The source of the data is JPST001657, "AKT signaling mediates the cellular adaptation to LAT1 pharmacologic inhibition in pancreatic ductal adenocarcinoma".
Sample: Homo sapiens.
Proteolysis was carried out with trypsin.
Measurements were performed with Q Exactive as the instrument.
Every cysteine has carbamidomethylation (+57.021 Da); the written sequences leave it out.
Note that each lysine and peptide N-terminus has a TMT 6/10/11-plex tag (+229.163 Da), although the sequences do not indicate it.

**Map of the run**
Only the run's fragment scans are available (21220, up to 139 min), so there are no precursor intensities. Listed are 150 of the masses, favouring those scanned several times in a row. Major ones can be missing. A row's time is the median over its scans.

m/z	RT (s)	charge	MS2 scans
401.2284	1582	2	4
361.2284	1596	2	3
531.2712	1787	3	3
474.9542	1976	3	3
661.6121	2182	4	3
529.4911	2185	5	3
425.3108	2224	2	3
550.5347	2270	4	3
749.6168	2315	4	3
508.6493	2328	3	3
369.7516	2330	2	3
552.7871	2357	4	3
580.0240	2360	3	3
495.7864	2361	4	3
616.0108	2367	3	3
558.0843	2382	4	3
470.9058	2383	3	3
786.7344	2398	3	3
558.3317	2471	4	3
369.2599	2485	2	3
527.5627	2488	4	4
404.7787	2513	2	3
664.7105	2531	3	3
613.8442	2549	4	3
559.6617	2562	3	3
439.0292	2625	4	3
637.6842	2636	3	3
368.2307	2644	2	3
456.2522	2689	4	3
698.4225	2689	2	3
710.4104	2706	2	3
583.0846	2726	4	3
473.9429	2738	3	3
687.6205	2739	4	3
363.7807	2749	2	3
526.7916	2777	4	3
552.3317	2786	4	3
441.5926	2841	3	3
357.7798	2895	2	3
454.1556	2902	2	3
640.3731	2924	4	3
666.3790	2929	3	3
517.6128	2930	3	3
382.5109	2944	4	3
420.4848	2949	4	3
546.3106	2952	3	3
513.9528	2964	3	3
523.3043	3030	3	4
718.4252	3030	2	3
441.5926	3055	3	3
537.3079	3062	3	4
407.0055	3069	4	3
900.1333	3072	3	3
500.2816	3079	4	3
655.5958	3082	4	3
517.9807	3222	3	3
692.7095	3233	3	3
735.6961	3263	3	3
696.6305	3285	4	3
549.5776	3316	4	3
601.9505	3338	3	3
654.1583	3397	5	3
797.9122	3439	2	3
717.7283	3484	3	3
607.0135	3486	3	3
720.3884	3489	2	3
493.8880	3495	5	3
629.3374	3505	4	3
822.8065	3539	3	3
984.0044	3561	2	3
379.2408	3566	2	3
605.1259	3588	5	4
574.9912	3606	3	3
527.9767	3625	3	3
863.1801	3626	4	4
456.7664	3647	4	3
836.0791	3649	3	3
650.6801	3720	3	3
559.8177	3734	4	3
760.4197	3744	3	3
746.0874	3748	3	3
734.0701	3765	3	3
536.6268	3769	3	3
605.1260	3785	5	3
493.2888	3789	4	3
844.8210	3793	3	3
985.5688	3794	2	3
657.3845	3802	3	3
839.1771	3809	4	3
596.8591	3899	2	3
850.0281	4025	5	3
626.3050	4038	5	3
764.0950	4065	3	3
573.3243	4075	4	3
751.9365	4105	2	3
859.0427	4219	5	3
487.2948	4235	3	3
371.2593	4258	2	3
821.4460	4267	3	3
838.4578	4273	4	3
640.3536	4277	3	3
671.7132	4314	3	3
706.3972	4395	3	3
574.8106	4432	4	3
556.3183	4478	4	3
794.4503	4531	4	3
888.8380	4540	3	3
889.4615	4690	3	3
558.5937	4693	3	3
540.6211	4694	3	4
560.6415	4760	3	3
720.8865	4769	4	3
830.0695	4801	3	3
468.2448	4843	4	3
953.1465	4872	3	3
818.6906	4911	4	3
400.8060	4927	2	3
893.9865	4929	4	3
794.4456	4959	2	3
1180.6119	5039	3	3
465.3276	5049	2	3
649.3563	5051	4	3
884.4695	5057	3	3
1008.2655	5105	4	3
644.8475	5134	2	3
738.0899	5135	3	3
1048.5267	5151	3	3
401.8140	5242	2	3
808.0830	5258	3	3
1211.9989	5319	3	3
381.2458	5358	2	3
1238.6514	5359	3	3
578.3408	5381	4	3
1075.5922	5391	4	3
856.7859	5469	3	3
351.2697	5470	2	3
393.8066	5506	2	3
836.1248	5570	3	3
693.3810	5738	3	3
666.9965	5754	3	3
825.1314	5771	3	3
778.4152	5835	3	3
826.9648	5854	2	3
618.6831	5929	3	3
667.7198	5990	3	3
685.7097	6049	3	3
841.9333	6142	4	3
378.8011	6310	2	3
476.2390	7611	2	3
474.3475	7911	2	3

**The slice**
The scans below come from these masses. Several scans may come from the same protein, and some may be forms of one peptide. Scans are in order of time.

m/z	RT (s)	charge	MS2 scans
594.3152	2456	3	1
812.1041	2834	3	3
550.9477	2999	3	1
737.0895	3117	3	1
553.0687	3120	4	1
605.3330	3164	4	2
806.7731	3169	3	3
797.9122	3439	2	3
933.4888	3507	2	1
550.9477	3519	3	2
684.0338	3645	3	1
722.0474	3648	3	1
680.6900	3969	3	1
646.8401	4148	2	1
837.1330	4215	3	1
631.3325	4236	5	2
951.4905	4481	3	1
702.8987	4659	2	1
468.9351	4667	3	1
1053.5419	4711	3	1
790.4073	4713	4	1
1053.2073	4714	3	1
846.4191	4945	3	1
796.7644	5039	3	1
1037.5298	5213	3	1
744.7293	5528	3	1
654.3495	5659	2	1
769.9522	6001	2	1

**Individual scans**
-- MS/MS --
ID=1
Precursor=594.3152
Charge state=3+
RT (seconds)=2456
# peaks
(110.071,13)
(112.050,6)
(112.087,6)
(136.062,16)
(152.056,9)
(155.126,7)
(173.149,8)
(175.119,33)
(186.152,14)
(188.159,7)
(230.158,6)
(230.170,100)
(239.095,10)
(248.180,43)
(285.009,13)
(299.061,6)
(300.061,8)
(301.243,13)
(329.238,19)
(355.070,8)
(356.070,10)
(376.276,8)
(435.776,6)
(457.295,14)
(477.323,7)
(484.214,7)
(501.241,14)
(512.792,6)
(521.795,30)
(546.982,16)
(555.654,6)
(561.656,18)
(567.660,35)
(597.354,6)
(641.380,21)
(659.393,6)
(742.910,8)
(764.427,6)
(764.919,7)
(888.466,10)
Rank 1: VQTT[Phospho]PSKPGGDR (prob. 0.50); alternatively VQTTPS[Phospho]KPGGDR (prob. 0.30); alternatively VQT[Phospho]TPSKPGGDR (prob. 0.10)
From: Cell division cycle protein 20 homolog (CDC20, Q12834)
Peaks accounted for under the best match: y1 175.119 | y5 501.241 | y8++ 521.795 | b1 329.238 | b2 457.295 | y5-NH3 484.214 | y8-H2O++ 512.792 | b4-H3PO4 641.380 | a1 301.243 | parent-H3PO4+++ 561.656 | immonium R-NH3 112.087 | intact tag 230.170

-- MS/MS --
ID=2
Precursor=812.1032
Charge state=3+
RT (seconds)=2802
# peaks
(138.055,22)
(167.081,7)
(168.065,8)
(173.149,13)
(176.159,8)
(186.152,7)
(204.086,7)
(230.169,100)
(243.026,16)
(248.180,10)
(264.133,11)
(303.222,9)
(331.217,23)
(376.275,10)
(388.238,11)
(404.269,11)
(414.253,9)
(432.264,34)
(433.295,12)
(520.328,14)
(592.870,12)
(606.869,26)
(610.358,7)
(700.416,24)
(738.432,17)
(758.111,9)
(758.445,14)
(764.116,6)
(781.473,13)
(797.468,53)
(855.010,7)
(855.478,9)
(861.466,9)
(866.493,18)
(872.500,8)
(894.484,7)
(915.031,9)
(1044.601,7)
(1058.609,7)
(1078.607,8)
Rank 1: TTPPTQKPPS[Phospho]PPM[Oxidation]SGK (prob. 0.99)
From: Abl interactor 2 (ABI2, Q9NYB9)
Peaks accounted for: y1 376.275 | y2 433.295 | y3 520.328 | y6 861.466 | b1 331.217 | b2 432.264 | b6 855.478 | b7++ 606.869 | y5-CH4SO 700.416 | y6-CH4SO 797.468 | b2-H2O 414.253 | b10-H3PO4++ 738.432 | a1 303.222 | a2 404.269 | internal PPTQK 781.473 | intact tag 230.169

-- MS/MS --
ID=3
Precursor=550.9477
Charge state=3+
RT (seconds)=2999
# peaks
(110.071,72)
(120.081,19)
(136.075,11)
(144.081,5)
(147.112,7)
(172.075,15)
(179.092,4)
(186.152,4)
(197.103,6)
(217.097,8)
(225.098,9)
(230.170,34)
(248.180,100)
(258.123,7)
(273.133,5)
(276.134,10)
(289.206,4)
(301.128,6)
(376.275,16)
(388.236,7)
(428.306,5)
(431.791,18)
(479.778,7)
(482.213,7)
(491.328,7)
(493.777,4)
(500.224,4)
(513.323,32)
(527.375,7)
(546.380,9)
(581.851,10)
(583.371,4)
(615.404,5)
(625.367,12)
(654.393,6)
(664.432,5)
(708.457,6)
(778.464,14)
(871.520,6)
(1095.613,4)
Rank 1: SSFSHYS[Phospho]GLK (prob. 0.85); alternatively none of these (prob. 0.15)
From: SERPINE1 mRNA-binding protein 1 (SERBP1, Q8NC51)
Peaks accounted for: y1 376.275 | y3 546.380 | y4-H3PO4 615.404 | y5-H3PO4 778.464 | a1 289.206 | immonium H 110.071 | immonium F 120.081 | immonium Y 136.075 | intact tag 230.170

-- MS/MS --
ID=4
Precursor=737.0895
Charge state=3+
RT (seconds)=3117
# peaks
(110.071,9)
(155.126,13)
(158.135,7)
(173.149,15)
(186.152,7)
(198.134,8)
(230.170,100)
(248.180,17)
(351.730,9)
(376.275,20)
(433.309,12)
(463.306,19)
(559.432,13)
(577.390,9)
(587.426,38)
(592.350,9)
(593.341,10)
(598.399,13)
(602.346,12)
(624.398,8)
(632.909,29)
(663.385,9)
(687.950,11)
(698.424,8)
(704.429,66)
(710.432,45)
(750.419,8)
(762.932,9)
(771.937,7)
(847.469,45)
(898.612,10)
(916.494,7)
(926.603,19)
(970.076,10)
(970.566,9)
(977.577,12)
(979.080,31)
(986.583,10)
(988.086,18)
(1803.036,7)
Rank 1: KPLEIRS[Phospho]PSAESK (prob. 0.99)
From: RAD51-associated protein 1 (RAD51AP1, Q96B01)
Peaks accounted for: y1 376.275 | y2 463.306 | y3 592.350 | y4 663.385 | y5 750.419 | y6 847.469 | b1 587.426 | b4 926.603 | b6++ 598.399 | y7-H3PO4 916.494 | y9-H3PO4++ 593.341 | y12-H3PO4++ 762.932 | b7-H3PO4++ 632.909 | a1 559.432 | a4 898.612 | parent-H3PO4+++ 704.429 | intact tag 230.170

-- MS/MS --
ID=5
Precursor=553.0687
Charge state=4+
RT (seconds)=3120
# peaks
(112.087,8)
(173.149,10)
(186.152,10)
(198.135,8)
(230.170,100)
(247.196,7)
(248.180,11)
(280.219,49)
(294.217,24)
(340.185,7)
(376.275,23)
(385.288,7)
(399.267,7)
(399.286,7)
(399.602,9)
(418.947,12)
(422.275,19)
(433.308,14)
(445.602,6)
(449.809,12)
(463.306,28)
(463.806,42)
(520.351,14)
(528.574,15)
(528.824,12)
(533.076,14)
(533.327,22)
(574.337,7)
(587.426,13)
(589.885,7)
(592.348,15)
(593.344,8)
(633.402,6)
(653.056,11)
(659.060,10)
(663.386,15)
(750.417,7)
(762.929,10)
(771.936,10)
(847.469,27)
Same neutral mass as scan 4, at another charge and at about the same time. Recurring here: scan 4's b1, y1, y2, y3, y4, y5 and y6.
Rank 1: KPLEIRS[Phospho]PSAESK (prob. 0.99)
From: RAD51-associated protein 1 (RAD51AP1, Q96B01)
Peaks accounted for: y1 376.275 | y2 463.306 | y3 592.348 | y4 663.386 | y5 750.417 | y6 847.469 | b1 587.426 | b1++ 294.217 | b3++ 399.286 | b4++ 463.806 | b5++ 520.351 | b6+++ 399.267 | y3-H2O 574.337 | y9-H3PO4++ 593.344 | y12-H3PO4++ 762.929 | b6-NH3++ 589.885 | parent-H3PO4++++ 528.574 | internal PLE 340.185 | immonium R-NH3 112.087 | intact tag 230.170 | b6+++ 13C 399.602 | parent-H3PO4++++ 13C 528.824

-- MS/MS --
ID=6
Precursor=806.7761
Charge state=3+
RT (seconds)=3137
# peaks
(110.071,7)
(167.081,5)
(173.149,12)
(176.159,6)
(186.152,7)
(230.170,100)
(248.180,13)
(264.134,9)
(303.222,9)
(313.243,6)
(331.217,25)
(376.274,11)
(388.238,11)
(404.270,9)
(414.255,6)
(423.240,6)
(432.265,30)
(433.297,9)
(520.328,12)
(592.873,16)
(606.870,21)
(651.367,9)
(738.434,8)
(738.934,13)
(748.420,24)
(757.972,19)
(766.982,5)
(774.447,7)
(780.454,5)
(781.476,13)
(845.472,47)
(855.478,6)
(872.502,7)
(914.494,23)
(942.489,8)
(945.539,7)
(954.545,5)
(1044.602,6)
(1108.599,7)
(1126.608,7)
Compared with scan 2, the neutral mass is about 15.98 Da lighter. Recurring here: scan 2's b1, b2, b6, b7++, y1, y2 and y3. Shifted by that mass: scan 2's y6 to 845.472.
Rank 1: TTPPTQKPPS[Phospho]PPMSGK (prob. 0.99)
From: Abl interactor 2 (ABI2, Q9NYB9)
Peaks accounted for: y1 376.274 | y2 433.297 | y3 520.328 | y4 651.367 | y5 748.420 | y6 845.472 | y6++ 423.240 | b1 331.217 | b2 432.265 | b6 855.478 | b7++ 606.870 | y7-H3PO4 914.494 | y9-H3PO4 1108.599 | b2-H2O 414.255 | b10-H3PO4++ 738.434 | a1 303.222 | a2 404.270 | internal PPTQK 781.476 | intact tag 230.170 | b10-H3PO4++ 13C 738.934

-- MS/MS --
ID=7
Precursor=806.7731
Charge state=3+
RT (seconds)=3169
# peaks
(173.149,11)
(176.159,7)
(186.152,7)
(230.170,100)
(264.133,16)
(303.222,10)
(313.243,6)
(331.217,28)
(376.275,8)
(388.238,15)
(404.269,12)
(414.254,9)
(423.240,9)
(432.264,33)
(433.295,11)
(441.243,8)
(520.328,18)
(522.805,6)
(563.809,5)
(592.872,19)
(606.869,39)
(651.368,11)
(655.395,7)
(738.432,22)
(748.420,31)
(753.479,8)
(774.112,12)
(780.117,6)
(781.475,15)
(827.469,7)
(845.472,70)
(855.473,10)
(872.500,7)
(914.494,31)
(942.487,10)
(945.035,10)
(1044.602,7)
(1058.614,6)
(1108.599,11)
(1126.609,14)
Same precursor as scan 6. The peaks in common include scan 6's b7++, y1, y2, y3, y4, y5, y6 and y6++.
Rank 1: TTPPTQKPPS[Phospho]PPMSGK (prob. 0.99)
From: Abl interactor 2 (ABI2, Q9NYB9)
Peaks accounted for: y1 376.275 | y2 433.295 | y3 520.328 | y4 651.368 | y5 748.420 | y6 845.472 | y6++ 423.240 | b1 331.217 | b2 432.264 | b6 855.473 | b7++ 606.869 | b8++ 655.395 | y6-H2O 827.469 | y7-H3PO4 914.494 | y9-H3PO4 1108.599 | y14-H3PO4++ 945.035 | b2-H2O 414.254 | b10-H3PO4++ 738.432 | a1 303.222 | a2 404.269 | parent-H3PO4+++ 774.112 | internal PPTQK 781.475 | intact tag 230.170

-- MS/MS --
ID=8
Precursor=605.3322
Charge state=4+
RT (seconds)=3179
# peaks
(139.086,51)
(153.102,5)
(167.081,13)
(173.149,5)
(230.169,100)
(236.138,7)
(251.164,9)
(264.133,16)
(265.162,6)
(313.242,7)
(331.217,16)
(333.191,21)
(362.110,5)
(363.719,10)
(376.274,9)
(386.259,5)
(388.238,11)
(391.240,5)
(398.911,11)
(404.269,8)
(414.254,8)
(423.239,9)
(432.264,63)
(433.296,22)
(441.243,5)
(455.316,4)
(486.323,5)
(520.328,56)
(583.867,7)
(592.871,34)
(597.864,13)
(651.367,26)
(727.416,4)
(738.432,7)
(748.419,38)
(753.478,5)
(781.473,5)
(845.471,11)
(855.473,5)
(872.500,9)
The same neutral mass as scan 7, in a different charge state and at about the same time. Shared peaks include that scan's b6, y1, y2, y3, y4, y5, y6 and y6++.
Rank 1: TTPPTQKPPS[Phospho]PPMSGK (prob. 0.95); alternatively TTPPT[Phospho]QKPPSPPMSGK (prob. 0.05)
From: Abl interactor 2 (ABI2, Q9NYB9)
Peaks accounted for under the best match: y1 376.274 | y2 433.296 | y3 520.328 | y4 651.367 | y5 748.419 | y6 845.471 | y6++ 423.239 | b1 331.217 | b2 432.264 | b5 727.416 | b6 855.473 | b2-H2O 414.254 | b7-H2O++ 597.864 | b10-H3PO4++ 738.432 | a2 404.269 | internal PPS[Phospho] 362.110 | internal KP 455.316 | internal QK 486.323 | internal PPTQK 781.473 | intact tag 230.169

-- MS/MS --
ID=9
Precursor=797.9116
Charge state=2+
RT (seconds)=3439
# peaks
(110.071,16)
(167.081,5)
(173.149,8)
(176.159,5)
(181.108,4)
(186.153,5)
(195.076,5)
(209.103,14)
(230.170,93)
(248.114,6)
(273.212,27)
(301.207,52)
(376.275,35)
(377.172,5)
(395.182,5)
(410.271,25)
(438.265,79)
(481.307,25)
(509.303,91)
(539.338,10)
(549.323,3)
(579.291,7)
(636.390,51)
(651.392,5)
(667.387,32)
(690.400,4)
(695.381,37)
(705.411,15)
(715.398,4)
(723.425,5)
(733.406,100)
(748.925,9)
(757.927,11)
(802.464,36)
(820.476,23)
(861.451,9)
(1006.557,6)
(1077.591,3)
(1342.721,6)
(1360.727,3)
Rank 1: AHAWPS[Phospho]PYK (prob. 0.99)
From: Retinoic acid-induced protein 3 (GPRC5A, Q8NFJ5)
Peaks accounted for: y1 376.275 | y2 539.338 | y3 636.390 | b1 301.207 | b2 438.265 | b3 509.303 | b4 695.381 | y4-H3PO4 705.411 | y5-H3PO4 802.464 | b6-H3PO4 861.451 | a1 273.212 | a2 410.271 | a3 481.307 | a4 667.387 | parent-H3PO4++ 748.925 | internal HA-CO 181.108 | internal HA 209.103 | internal HAW 395.182 | immonium H 110.071 | intact tag 230.170

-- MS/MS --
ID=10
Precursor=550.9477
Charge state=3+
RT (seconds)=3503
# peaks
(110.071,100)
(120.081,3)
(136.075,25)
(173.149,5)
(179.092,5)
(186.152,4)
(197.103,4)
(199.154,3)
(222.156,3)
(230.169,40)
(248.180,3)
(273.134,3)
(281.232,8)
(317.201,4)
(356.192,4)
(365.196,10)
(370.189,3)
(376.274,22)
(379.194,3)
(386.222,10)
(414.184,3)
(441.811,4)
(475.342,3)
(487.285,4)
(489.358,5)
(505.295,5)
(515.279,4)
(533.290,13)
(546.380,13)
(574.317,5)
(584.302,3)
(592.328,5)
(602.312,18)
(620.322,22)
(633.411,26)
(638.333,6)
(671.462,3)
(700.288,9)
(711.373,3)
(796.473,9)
Rank 1: SS[Phospho]FSHYSGLK (prob. 0.95); alternatively S[Phospho]SFSHYSGLK (prob. 0.05)
From: SERPINE1 mRNA-binding protein 1 (SERBP1, Q8NC51)
Peaks accounted for under the best match: y1 376.274 | y2 489.358 | y3 546.380 | y4 633.411 | y5 796.473 | b1 317.201 | b2-H3PO4 386.222 | b3-H3PO4 533.290 | b4-H3PO4 620.322 | b4-H2O 700.288 | b5-H3PO4++ 379.194 | immonium H 110.071 | immonium F 120.081 | immonium Y 136.075 | intact tag 230.169

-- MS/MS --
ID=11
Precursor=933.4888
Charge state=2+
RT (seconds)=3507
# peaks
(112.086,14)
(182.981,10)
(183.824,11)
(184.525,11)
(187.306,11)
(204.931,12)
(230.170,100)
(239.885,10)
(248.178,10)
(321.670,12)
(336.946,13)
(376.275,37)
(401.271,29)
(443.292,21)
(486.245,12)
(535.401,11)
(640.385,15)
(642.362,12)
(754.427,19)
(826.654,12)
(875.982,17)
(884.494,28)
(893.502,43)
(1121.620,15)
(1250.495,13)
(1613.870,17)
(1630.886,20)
Rank 1: GRS[Phospho]FAGNLNTYK (prob. 0.90)
From: ATP-dependent 6-phosphofructokinase, platelet type (PFKP, Q01813)
Peaks accounted for: y1 376.275 | y3 640.385 | y4 754.427 | b2 443.292 | parent-H3PO4++ 884.494 | immonium R-NH3 112.086 | intact tag 230.170

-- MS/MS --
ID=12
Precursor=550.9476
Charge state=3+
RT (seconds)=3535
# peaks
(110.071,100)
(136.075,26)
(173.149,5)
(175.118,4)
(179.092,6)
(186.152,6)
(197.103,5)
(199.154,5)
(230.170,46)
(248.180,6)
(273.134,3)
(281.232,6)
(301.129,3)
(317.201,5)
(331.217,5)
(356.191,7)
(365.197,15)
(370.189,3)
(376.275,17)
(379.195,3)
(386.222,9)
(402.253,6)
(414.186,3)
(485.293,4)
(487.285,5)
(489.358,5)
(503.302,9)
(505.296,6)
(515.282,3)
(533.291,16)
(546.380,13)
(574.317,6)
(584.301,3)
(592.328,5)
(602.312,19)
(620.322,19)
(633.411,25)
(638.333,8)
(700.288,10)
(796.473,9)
Same precursor as scan 10. The peaks in common include that scan's b1, y1, y2, y3, y4 and y5.
Rank 1: SS[Phospho]FSHYSGLK (prob. 0.95)
From: SERPINE1 mRNA-binding protein 1 (SERBP1, Q8NC51)
Peaks accounted for: y1 376.275 | y2 489.358 | y3 546.380 | y4 633.411 | y5 796.473 | b1 317.201 | b2-H3PO4 386.222 | b3-H3PO4 533.291 | b4-H3PO4 620.322 | b4-H2O 700.288 | b5-H3PO4++ 379.195 | internal HY-CO 273.134 | internal HY 301.129 | immonium H 110.071 | immonium Y 136.075 | intact tag 230.170

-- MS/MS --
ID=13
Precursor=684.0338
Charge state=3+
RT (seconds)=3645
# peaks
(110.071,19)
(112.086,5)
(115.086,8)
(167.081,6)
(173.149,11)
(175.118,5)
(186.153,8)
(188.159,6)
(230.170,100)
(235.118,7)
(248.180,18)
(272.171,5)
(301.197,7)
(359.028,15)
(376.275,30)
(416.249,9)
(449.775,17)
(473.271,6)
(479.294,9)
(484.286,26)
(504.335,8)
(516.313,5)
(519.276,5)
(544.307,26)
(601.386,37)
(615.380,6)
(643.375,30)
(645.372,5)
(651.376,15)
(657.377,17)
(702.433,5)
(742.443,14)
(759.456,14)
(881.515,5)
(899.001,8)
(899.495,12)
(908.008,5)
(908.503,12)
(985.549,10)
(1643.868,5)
Rank 1: WGAVVRS[Phospho]PEGTPQK (prob. 0.99)
From: Zinc finger C3HC-type protein 1 (ZC3HC1, Q86WB0)
Peaks accounted for: y1 376.275 | y2 504.335 | y3 601.386 | y3++ 301.197 | y4 702.433 | y5 759.456 | y7 985.549 | b1 416.249 | b2 473.271 | b3 544.307 | b4 643.375 | b5 742.443 | b6++ 449.775 | b6-NH3 881.515 | b7-H3PO4++ 484.286 | a3 516.313 | a4 615.380 | parent-H3PO4+++ 651.376 | immonium R-NH3 112.086 | intact tag 230.170

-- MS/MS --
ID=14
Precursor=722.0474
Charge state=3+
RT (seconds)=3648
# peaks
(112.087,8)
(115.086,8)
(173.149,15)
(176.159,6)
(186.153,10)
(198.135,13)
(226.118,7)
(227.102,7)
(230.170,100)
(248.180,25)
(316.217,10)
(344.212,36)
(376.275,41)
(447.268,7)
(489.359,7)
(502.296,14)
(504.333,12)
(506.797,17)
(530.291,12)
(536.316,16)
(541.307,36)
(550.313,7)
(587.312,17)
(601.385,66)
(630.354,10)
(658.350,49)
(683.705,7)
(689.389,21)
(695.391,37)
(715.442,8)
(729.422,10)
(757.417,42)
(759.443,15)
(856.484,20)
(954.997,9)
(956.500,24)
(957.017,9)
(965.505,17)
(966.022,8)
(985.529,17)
Relative to scan 13, this peptide measures about 114.04 Da heavier. The peaks in common include scan 13's y1, y2 and y3. Moved by the same mass: scan 13's b1 to 530.291 (b2 here), b2 to 587.312 (b3 here), b3 to 658.350 (b4 here), b4 to 757.417 (b5 here), b5 to 856.484 (b6 here).
Rank 1: NWGAVVRS[Phospho]PEGTPQK (prob. 0.90); alternatively NWGAVVRSPEGT[Phospho]PQK (prob. 0.05)
From: Zinc finger C3HC-type protein 1 (ZC3HC1, Q86WB0)
Peaks accounted for under the best match: y1 376.275 | y2 504.333 | y3 601.385 | b1 344.212 | b2 530.291 | b3 587.312 | b4 658.350 | b5 757.417 | b6 856.484 | b7++ 506.797 | b8-H3PO4++ 541.307 | a1 316.217 | a2 502.296 | a4 630.354 | a5 729.422 | parent-H3PO4+++ 689.389 | internal PQ 226.118 | internal PE 227.102 | immonium R-NH3 112.087 | intact tag 230.170

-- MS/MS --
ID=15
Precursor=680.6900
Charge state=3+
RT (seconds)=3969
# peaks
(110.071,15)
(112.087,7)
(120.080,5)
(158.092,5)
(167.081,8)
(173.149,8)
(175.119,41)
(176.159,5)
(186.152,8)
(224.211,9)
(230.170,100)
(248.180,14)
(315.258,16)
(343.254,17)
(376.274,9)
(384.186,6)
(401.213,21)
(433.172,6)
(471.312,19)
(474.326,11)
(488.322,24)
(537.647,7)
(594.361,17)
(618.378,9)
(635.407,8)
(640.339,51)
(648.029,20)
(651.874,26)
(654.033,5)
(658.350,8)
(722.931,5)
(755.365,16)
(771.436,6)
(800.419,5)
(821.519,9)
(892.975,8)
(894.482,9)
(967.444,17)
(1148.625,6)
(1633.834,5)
Rank 1: IQFKPDDGIS[Phospho]PER (prob. 0.99)
From: Far upstream element-binding protein 3 (FUBP3, Q96I24)
Peaks accounted for: y1 175.119 | y3 401.213 | b1 343.254 | b2 471.312 | b3 618.378 | b4++ 488.322 | b6++ 594.361 | b7++ 651.874 | y1-NH3 158.092 | y3-NH3 384.186 | y6-H3PO4 640.339 | y7-H3PO4 755.365 | y9-H3PO4 967.444 | y12-H3PO4++ 800.419 | b10-H3PO4++ 771.436 | a1 315.258 | parent-H3PO4+++ 648.029 | immonium R-NH3 112.087 | immonium F 120.080 | intact tag 230.170

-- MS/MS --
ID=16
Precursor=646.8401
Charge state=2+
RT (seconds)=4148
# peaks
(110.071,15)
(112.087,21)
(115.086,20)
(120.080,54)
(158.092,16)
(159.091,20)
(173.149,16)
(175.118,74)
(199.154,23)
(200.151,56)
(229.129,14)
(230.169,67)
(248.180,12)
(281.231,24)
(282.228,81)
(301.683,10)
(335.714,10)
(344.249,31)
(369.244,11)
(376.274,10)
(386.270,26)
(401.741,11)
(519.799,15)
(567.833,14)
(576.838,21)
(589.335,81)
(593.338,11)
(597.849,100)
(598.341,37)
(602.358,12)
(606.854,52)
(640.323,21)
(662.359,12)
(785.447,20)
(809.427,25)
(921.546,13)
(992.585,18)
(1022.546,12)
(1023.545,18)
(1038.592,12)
Rank 1: RFS[Phospho]ISFAR (prob. 0.98)
From: Inositol hexakisphosphate and diphosphoinositol-pentakisphosphate kinase 2 (PPIP5K2, O43314)
Peaks accounted for: y1 175.118 | y5 593.338 | b1 386.270 | y1-NH3 158.092 | y2-NH3 229.129 | y6-H3PO4 662.359 | y7-H3PO4 809.427 | b3-H3PO4 602.358 | b5-H3PO4++ 401.741 | parent-H3PO4++ 597.849 | immonium R-NH3 112.087 | immonium F 120.080 | intact tag 230.169

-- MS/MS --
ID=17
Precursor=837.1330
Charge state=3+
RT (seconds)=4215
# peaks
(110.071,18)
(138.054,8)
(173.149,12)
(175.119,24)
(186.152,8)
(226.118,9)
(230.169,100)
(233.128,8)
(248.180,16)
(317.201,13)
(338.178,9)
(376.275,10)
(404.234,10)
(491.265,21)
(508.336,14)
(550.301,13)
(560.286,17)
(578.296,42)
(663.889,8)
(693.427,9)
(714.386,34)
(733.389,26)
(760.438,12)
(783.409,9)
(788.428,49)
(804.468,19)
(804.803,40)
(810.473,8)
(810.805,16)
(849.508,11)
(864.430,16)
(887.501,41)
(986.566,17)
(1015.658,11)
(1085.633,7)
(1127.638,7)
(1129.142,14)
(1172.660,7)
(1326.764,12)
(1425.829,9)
Rank 1: SSSSPLVVVSVKS[Phospho]PNQSLR (prob. 0.98)
From: RAD51-associated protein 1 (RAD51AP1, Q96B01)
Peaks accounted for: y1 175.119 | y6 714.386 | b1 317.201 | b2 404.234 | b3 491.265 | b4 578.296 | b6 788.428 | b7 887.501 | b8 986.566 | b9 1085.633 | b10 1172.660 | y7-H3PO4 783.409 | y10-H3PO4 1326.764 | y10-H3PO4++ 663.889 | y11-H3PO4 1425.829 | b4-H2O 560.286 | b13-H3PO4++ 849.508 | a4 550.301 | a6 760.438 | parent-H3PO4+++ 804.468 | intact tag 230.169 | parent-H3PO4+++ 13C 804.803

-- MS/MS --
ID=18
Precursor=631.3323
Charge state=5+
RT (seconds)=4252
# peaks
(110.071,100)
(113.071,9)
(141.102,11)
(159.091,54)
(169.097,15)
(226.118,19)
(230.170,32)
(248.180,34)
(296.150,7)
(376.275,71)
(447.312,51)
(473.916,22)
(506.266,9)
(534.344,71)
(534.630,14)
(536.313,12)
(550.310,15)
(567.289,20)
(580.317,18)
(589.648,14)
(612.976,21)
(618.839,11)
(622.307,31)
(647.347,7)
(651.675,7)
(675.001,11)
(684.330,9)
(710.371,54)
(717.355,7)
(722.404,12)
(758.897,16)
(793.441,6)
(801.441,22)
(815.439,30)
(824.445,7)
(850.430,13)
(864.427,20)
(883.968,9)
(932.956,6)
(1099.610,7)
Rank 1: no peptide assigned

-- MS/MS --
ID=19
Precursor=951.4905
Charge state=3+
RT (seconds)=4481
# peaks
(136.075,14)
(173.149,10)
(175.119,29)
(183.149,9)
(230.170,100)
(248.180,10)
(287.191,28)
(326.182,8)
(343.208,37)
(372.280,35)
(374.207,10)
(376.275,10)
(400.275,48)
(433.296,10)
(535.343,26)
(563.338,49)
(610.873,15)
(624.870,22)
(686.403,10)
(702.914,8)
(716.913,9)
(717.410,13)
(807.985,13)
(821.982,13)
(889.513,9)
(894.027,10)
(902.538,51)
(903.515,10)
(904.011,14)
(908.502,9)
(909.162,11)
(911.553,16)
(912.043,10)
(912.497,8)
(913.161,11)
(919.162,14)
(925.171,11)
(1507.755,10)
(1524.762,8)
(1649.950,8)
Rank 1: GLYPGSSKPSPIYISSYSS[Phospho]PAR (prob. 0.45); alternatively GLYPGSSKPSPIYISS[Phospho]YSSPAR (prob. 0.15); alternatively GLYPGSSKPSPIYIS[Phospho]SYSSPAR (prob. 0.15); alternatively GLYPGSSKPSPIYISSYS[Phospho]SPAR (prob. 0.05); alternatively none of these (prob. 0.20)
From: Plakophilin-4 (PKP4, Q99569)
Peaks accounted for under the best match: y1 175.119 | y3 343.208 | b1 287.191 | b2 400.275 | b3 563.338 | b5 717.410 | b8++ 624.870 | b10++ 716.913 | b12++ 821.982 | b13++ 903.515 | y3-NH3 326.182 | a2 372.280 | a3 535.343 | internal LYP 374.207 | internal PGSSK 686.403 | immonium Y 136.075 | intact tag 230.170 | b13++ 13C 904.011

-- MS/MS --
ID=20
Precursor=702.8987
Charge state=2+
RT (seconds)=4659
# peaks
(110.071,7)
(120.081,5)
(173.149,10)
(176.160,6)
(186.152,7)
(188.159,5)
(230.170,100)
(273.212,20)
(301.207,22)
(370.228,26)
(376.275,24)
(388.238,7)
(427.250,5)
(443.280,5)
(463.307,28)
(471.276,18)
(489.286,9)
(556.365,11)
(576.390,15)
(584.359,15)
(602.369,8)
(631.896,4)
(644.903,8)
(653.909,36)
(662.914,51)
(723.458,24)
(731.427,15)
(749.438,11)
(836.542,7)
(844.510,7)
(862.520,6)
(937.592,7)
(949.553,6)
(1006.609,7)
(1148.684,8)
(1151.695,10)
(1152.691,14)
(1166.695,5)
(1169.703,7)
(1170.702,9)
Rank 1: AS[Phospho]TIFLSK (prob. 0.65); alternatively AST[Phospho]IFLSK (prob. 0.30)
From: Cyclin-Y (CCNY, Q8ND76) (or a close relative)
Peaks accounted for under the best match: y1 376.275 | y2 463.307 | y3 576.390 | y4 723.458 | y5 836.542 | y6 937.592 | b1 301.207 | y7-H3PO4 1006.609 | b2-H3PO4 370.228 | b3-H3PO4 471.276 | b4-H3PO4 584.359 | b5-H3PO4 731.427 | b6-H3PO4 844.510 | a1 273.212 | parent-H3PO4++ 653.909 | immonium F 120.081 | intact tag 230.170

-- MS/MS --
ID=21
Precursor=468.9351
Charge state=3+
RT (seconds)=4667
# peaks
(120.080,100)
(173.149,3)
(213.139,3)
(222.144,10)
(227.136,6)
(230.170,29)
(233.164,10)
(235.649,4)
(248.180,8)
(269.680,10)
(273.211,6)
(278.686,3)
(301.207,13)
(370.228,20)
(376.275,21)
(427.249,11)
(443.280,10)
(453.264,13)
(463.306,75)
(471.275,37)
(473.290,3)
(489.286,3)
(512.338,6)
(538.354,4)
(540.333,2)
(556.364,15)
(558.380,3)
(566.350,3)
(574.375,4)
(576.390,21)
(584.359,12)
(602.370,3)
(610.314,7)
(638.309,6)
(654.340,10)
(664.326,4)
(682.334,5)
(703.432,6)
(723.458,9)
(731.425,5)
Rank 1: AS[Phospho]TIFLSK (prob. 0.95)
From: Cyclin-Y (CCNY, Q8ND76) (or a close relative)
Peaks accounted for: y1 376.275 | y2 463.306 | y3 576.390 | y4 723.458 | b1 301.207 | b4 682.334 | y3-H2O 558.380 | b2-H3PO4 370.228 | b3-H3PO4 471.275 | b4-H3PO4 584.359 | b4-H2O 664.326 | b5-H3PO4 731.425 | a1 273.211 | a4 654.340 | immonium F 120.080 | intact tag 230.170

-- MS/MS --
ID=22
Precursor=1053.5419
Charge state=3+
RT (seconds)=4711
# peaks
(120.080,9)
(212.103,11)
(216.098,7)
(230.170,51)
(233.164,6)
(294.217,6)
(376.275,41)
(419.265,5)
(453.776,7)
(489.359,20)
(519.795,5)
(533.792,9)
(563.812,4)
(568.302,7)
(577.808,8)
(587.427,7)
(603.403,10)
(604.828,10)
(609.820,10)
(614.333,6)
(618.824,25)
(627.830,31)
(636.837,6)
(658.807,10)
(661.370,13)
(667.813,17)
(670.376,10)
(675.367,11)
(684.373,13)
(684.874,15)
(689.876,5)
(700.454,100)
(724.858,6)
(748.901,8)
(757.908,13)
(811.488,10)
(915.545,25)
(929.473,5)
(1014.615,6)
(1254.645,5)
Rank 1: KYSS[Phospho]CSTIFLDDSTVSQPNLK picked at isotope +1 (prob. 0.80); alternatively KYS[Phospho]SCSTIFLDDSTVSQPNLK picked at isotope +1 (prob. 0.20)
From: Cyclin-Y (CCNY, Q8ND76)
Peaks accounted for under the best match: y1 376.275 | y2 489.359 | y3 603.403 | y4 700.454 | y6 915.545 | y7 1014.615 | b1 587.427 | b1++ 294.217 | b3++ 419.265 | y5-NH3 811.488 | b4-H3PO4++ 453.776 | b5-H3PO4++ 533.792 | b7-H3PO4 1254.645 | b7-H3PO4++ 627.830 | b7-H2O++ 667.813 | b8-H3PO4++ 684.373 | b9-H3PO4++ 757.908 | b12-H3PO4++ 929.473 | internal PN 212.103 | internal SQ 216.098 | immonium F 120.080 | intact tag 230.170 | b8-H3PO4++ 13C 684.874

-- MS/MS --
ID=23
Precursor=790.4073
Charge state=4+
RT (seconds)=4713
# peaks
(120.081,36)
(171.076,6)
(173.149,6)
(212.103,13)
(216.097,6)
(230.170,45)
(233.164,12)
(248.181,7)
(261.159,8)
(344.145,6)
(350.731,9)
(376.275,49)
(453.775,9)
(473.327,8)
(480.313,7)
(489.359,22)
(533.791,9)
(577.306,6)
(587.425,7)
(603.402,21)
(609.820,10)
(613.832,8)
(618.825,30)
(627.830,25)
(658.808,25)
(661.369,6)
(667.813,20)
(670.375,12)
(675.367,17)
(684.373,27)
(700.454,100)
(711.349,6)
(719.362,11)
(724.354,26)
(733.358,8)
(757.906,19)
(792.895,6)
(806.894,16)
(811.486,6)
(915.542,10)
Rank 1: KYS[Phospho]SCSTIFLDDSTVSQPNLK picked at isotope +1 (prob. 0.55); alternatively KYSS[Phospho]CSTIFLDDSTVSQPNLK picked at isotope +1 (prob. 0.40)
From: Cyclin-Y (CCNY, Q8ND76)
Peaks accounted for under the best match: y1 376.275 | y2 489.359 | y3 603.402 | y4 700.454 | y4++ 350.731 | y6 915.542 | b1 587.425 | b8++ 733.358 | b9++ 806.894 | y5-NH3 811.486 | b4-H3PO4++ 453.775 | b5-H3PO4++ 533.791 | b6-H3PO4++ 577.306 | b7-H3PO4++ 627.830 | b7-H2O++ 667.813 | b8-H3PO4++ 684.373 | b8-H2O++ 724.354 | b9-H3PO4++ 757.906 | internal PN 212.103 | internal SQ 216.097 | internal IF-CO 233.164 | internal IF 261.159 | internal LDD 344.145 | immonium F 120.081 | intact tag 230.170

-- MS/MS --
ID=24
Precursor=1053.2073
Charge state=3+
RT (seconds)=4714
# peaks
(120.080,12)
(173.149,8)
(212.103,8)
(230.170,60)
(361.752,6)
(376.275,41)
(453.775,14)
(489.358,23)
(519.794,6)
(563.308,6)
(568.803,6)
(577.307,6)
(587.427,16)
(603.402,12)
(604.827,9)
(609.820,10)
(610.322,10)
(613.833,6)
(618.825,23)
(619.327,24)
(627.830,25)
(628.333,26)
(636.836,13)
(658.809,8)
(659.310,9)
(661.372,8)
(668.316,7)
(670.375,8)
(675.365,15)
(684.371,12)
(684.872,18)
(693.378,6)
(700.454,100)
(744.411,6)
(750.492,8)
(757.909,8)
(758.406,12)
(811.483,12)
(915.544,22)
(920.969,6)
Rank 1: KYSS[Phospho]CSTIFLDDSTVSQPNLK (prob. 0.60); alternatively KYS[Phospho]SCSTIFLDDSTVSQPNLK (prob. 0.35)
From: Cyclin-Y (CCNY, Q8ND76)
Peaks accounted for under the best match: y1 376.275 | y2 489.358 | y3 603.402 | y4 700.454 | y6 915.544 | b1 587.427 | b2 750.492 | y5-NH3 811.483 | b4-H3PO4++ 453.775 | b6-H3PO4++ 577.307 | b7-H3PO4++ 627.830 | b8-H3PO4++ 684.371 | b9-H3PO4++ 757.909 | internal PN 212.103 | immonium F 120.080 | intact tag 230.170 | b7-H3PO4++ 13C 628.333 | b8-H3PO4++ 13C 684.872 | b9-H3PO4++ 13C 758.406

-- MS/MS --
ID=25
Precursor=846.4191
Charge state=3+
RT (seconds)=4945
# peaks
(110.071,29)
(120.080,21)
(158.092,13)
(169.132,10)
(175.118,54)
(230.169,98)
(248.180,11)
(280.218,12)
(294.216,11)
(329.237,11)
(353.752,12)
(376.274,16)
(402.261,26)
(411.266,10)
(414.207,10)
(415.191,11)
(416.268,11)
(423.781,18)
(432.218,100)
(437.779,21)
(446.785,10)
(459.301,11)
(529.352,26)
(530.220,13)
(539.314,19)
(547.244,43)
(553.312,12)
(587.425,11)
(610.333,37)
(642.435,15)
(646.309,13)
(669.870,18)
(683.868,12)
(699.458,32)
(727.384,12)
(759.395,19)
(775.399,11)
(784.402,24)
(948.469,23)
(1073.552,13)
Rank 1: no confident match

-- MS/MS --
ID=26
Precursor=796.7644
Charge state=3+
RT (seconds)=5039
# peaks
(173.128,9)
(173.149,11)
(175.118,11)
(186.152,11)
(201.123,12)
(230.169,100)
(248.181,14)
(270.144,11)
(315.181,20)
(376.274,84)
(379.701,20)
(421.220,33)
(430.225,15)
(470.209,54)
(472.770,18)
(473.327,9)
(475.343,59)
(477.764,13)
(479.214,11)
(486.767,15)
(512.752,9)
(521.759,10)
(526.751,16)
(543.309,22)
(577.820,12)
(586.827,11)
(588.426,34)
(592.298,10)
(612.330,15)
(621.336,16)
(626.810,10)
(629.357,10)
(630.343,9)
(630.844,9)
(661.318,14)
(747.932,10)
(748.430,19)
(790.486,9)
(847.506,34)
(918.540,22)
Rank 1: RSSS[Phospho]ETILSSLAGSDIVK (prob. 0.65); alternatively RSS[Phospho]SETILSSLAGSDIVK (prob. 0.20); alternatively RS[Phospho]SSETILSSLAGSDIVK (prob. 0.15)
From: Cerebellar degeneration-related protein 2 (CDR2, Q01850)
Peaks accounted for under the best match: y1 376.274 | y2 475.343 | y3 588.426 | y5 790.486 | y6 847.506 | y7 918.540 | b6++ 479.214 | b8++ 592.298 | b3-NH3 543.309 | b4-H3PO4 629.357 | b4-H3PO4++ 315.181 | b5-H3PO4++ 379.701 | b6-H3PO4++ 430.225 | b6-H2O++ 470.209 | b7-H3PO4++ 486.767 | b7-H2O++ 526.751 | b9-H3PO4++ 586.827 | b9-H2O++ 626.810 | b10-H3PO4++ 630.343 | internal LS-CO 173.128 | internal LS 201.123 | intact tag 230.169 | b10-H3PO4++ 13C 630.844

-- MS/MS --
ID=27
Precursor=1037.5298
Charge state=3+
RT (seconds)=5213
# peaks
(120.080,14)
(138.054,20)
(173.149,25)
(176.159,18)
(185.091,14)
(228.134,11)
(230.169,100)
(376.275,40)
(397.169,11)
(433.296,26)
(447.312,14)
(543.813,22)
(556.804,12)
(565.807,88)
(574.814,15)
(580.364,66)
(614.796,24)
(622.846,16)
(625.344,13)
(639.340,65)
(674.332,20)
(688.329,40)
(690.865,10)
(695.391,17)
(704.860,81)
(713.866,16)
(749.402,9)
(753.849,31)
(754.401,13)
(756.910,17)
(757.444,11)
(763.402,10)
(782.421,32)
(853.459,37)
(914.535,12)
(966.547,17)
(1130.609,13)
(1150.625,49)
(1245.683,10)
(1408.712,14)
Rank 1: S[Phospho]KEETDFMVVQQPSLASDFGK (prob. 0.95)
From: Suppressor of cytokine signaling 6 (SOCS6, O14544)
Peaks accounted for: y1 376.275 | y2 433.296 | y3 580.364 | y4 695.391 | y5 782.421 | y6 853.459 | y7 966.547 | y9 1150.625 | b1 397.169 | b6++ 614.796 | b7++ 688.329 | b8++ 753.849 | b4-H3PO4 914.535 | b6-H3PO4 1130.609 | b6-H3PO4++ 565.807 | b7-H3PO4++ 639.340 | b8-H3PO4 1408.712 | b8-H3PO4++ 704.860 | b9-H3PO4++ 754.401 | internal PS 185.091 | internal VQ 228.134 | immonium F 120.080 | intact tag 230.169

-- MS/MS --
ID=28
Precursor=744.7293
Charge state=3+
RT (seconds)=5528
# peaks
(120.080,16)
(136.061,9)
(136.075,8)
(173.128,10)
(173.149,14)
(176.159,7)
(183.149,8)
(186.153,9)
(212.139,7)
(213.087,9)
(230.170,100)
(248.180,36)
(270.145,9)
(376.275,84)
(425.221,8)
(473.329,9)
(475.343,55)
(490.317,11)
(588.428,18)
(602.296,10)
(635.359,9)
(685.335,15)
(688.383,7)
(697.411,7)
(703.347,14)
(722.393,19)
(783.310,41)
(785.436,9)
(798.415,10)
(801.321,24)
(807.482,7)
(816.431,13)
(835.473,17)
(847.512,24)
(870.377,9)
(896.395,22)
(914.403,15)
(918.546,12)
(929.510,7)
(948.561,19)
Rank 1: SSS[Phospho]ETILSSLAGSDIVK (prob. 0.55); alternatively SS[Phospho]SETILSSLAGSDIVK (prob. 0.35); alternatively S[Phospho]SSETILSSLAGSDIVK (prob. 0.10)
From: Cerebellar degeneration-related protein 2 (CDR2, Q01850)
Peaks accounted for under the best match: y1 376.275 | y2 475.343 | y3 588.428 | y6 847.512 | y7 918.546 | b5 801.321 | b6 914.403 | b4-H3PO4 602.296 | b5-H3PO4 703.347 | b5-H2O 783.310 | b6-H3PO4 816.431 | b6-H2O 896.395 | b7-H3PO4 929.510 | intact tag 230.170

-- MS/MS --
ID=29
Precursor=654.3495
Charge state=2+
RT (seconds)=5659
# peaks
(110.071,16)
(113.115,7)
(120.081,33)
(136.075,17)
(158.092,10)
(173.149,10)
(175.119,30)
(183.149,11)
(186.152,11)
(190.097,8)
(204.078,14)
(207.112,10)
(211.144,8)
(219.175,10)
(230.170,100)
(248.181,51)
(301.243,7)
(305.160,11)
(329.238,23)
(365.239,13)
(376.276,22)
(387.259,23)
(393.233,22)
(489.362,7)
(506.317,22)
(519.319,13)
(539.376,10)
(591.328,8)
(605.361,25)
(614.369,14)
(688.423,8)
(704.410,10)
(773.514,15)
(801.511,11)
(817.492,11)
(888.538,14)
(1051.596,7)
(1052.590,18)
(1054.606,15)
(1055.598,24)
Rank 1: YLLS[Phospho]LSFR (prob. 0.75); alternatively YLLSLS[Phospho]FR (prob. 0.15); alternatively YILS[Phospho]LSFR (prob. 0.05)
From: Suppressor of cytokine signaling 6 (SOCS6, O14544) (or a close relative)
Peaks accounted for under the best match: y1 175.119 | b1 393.233 | b2 506.317 | y1-NH3 158.092 | y2-NH3 305.160 | y5-H3PO4 591.328 | y6-H3PO4 704.410 | y7-H3PO4 817.492 | b4-H3PO4 688.423 | b5-H3PO4 801.511 | b6-H3PO4 888.538 | a1 365.239 | parent-H3PO4++ 605.361 | immonium F 120.081 | immonium Y 136.075 | intact tag 230.170

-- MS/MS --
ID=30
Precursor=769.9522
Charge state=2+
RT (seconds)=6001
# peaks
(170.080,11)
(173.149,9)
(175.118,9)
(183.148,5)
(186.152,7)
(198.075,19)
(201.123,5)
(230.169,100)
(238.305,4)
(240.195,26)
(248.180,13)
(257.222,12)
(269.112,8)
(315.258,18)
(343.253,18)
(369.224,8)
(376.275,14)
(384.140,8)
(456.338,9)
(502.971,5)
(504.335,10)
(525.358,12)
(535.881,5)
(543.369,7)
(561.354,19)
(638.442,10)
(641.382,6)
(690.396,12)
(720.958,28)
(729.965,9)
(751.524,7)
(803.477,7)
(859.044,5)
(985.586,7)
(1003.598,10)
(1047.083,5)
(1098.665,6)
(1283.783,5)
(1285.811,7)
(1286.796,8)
Rank 1: ILS[Phospho]LLEGQK (prob. 0.99)
From: Aldehyde dehydrogenase family 3 member A2 (ALDH3A2, P51648)
Peaks accounted for: y1 376.275 | y2 504.335 | y3 561.354 | y4 690.396 | y5 803.477 | b1 343.253 | b2 456.338 | y7-H3PO4 985.586 | y8-H3PO4 1098.665 | b3-H3PO4 525.358 | b4-H3PO4 638.442 | b5-H3PO4 751.524 | a1 315.258 | parent-H3PO4++ 720.958 | intact tag 230.169

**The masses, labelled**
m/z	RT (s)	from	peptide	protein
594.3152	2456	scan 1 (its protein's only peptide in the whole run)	VQTT[Phospho]PSKPGGDR (site uncertain)	CDC20 (rests on one peptide)
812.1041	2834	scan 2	TTPPTQKPPS[Phospho]PPM[Oxidation]SGK	ABI2
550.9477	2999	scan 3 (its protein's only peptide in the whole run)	SSFSHYS[Phospho]GLK	SERBP1 (rests on one peptide)
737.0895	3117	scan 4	KPLEIRS[Phospho]PSAESK	RAD51AP1
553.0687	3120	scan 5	KPLEIRS[Phospho]PSAESK	RAD51AP1
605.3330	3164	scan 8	TTPPTQKPPS[Phospho]PPMSGK (site uncertain)	ABI2
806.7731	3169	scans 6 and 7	TTPPTQKPPS[Phospho]PPMSGK	ABI2
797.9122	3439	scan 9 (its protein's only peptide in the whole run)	AHAWPS[Phospho]PYK	GPRC5A (rests on one peptide)
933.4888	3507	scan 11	GRS[Phospho]FAGNLNTYK	PFKP
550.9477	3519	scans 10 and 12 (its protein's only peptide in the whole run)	SS[Phospho]FSHYSGLK	SERBP1 (rests on one peptide)
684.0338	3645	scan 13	WGAVVRS[Phospho]PEGTPQK	ZC3HC1
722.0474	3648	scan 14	NWGAVVRS[Phospho]PEGTPQK (site uncertain)	ZC3HC1
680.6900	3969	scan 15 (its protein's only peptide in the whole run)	IQFKPDDGIS[Phospho]PER	FUBP3 (rests on one peptide)
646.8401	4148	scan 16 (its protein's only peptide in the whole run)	RFS[Phospho]ISFAR	PPIP5K2 (rests on one peptide)
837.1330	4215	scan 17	SSSSPLVVVSVKS[Phospho]PNQSLR	RAD51AP1
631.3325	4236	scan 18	unknown	-
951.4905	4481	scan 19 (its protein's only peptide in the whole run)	GLYPGSSKPSPIYISSYSS[Phospho]PAR (site uncertain)	PKP4 (rests on one peptide)
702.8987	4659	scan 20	AS[Phospho]TIFLSK (site uncertain)	CCNY (or a close relative)
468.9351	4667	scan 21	AS[Phospho]TIFLSK	CCNY (or a close relative)
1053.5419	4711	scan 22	KYSS[Phospho]CSTIFLDDSTVSQPNLK picked at isotope +1 (site uncertain)	CCNY
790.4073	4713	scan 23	KYS[Phospho]SCSTIFLDDSTVSQPNLK picked at isotope +1 (site uncertain)	CCNY
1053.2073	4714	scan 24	KYSS[Phospho]CSTIFLDDSTVSQPNLK (site uncertain)	CCNY
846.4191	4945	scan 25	unknown	-
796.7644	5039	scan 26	RSSS[Phospho]ETILSSLAGSDIVK (site uncertain)	CDR2
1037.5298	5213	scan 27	S[Phospho]KEETDFMVVQQPSLASDFGK	SOCS6
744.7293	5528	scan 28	SSS[Phospho]ETILSSLAGSDIVK (site uncertain)	CDR2
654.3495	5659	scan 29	YLLS[Phospho]LSFR (site uncertain)	SOCS6 (or a close relative)
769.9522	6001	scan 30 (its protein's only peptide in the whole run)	ILS[Phospho]LLEGQK	ALDH3A2 (rests on one peptide)

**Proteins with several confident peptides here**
- Scans 4, 5 and 17: 2 peptides of RAD51-associated protein 1 (RAD51AP1, Q96B01). These scans cover residues 288-300 and 315-333 of its 352 residues.
- Scans 13 and 14: 2 peptides of Zinc finger C3HC-type protein 1 (ZC3HC1, Q86WB0). These scans cover residues 17-31 of its 502 residues.
- Scans 20, 21, 22, 23 and 24: 2 peptides of Cyclin-Y (CCNY, Q8ND76). These scans cover residues 65-72 and 97-117 of its 341 residues. 1 of the peptides could also come from a close relative.
- Scans 26 and 28: 2 peptides of Cerebellar degeneration-related protein 2 (CDR2, Q01850). These scans cover residues 308-325 of its 454 residues.
- Scans 27 and 29: 2 peptides of Suppressor of cytokine signaling 6 (SOCS6, O14544). These scans cover residues 18-38 and 416-423 of its 535 residues. 1 of the peptides could also come from a close relative.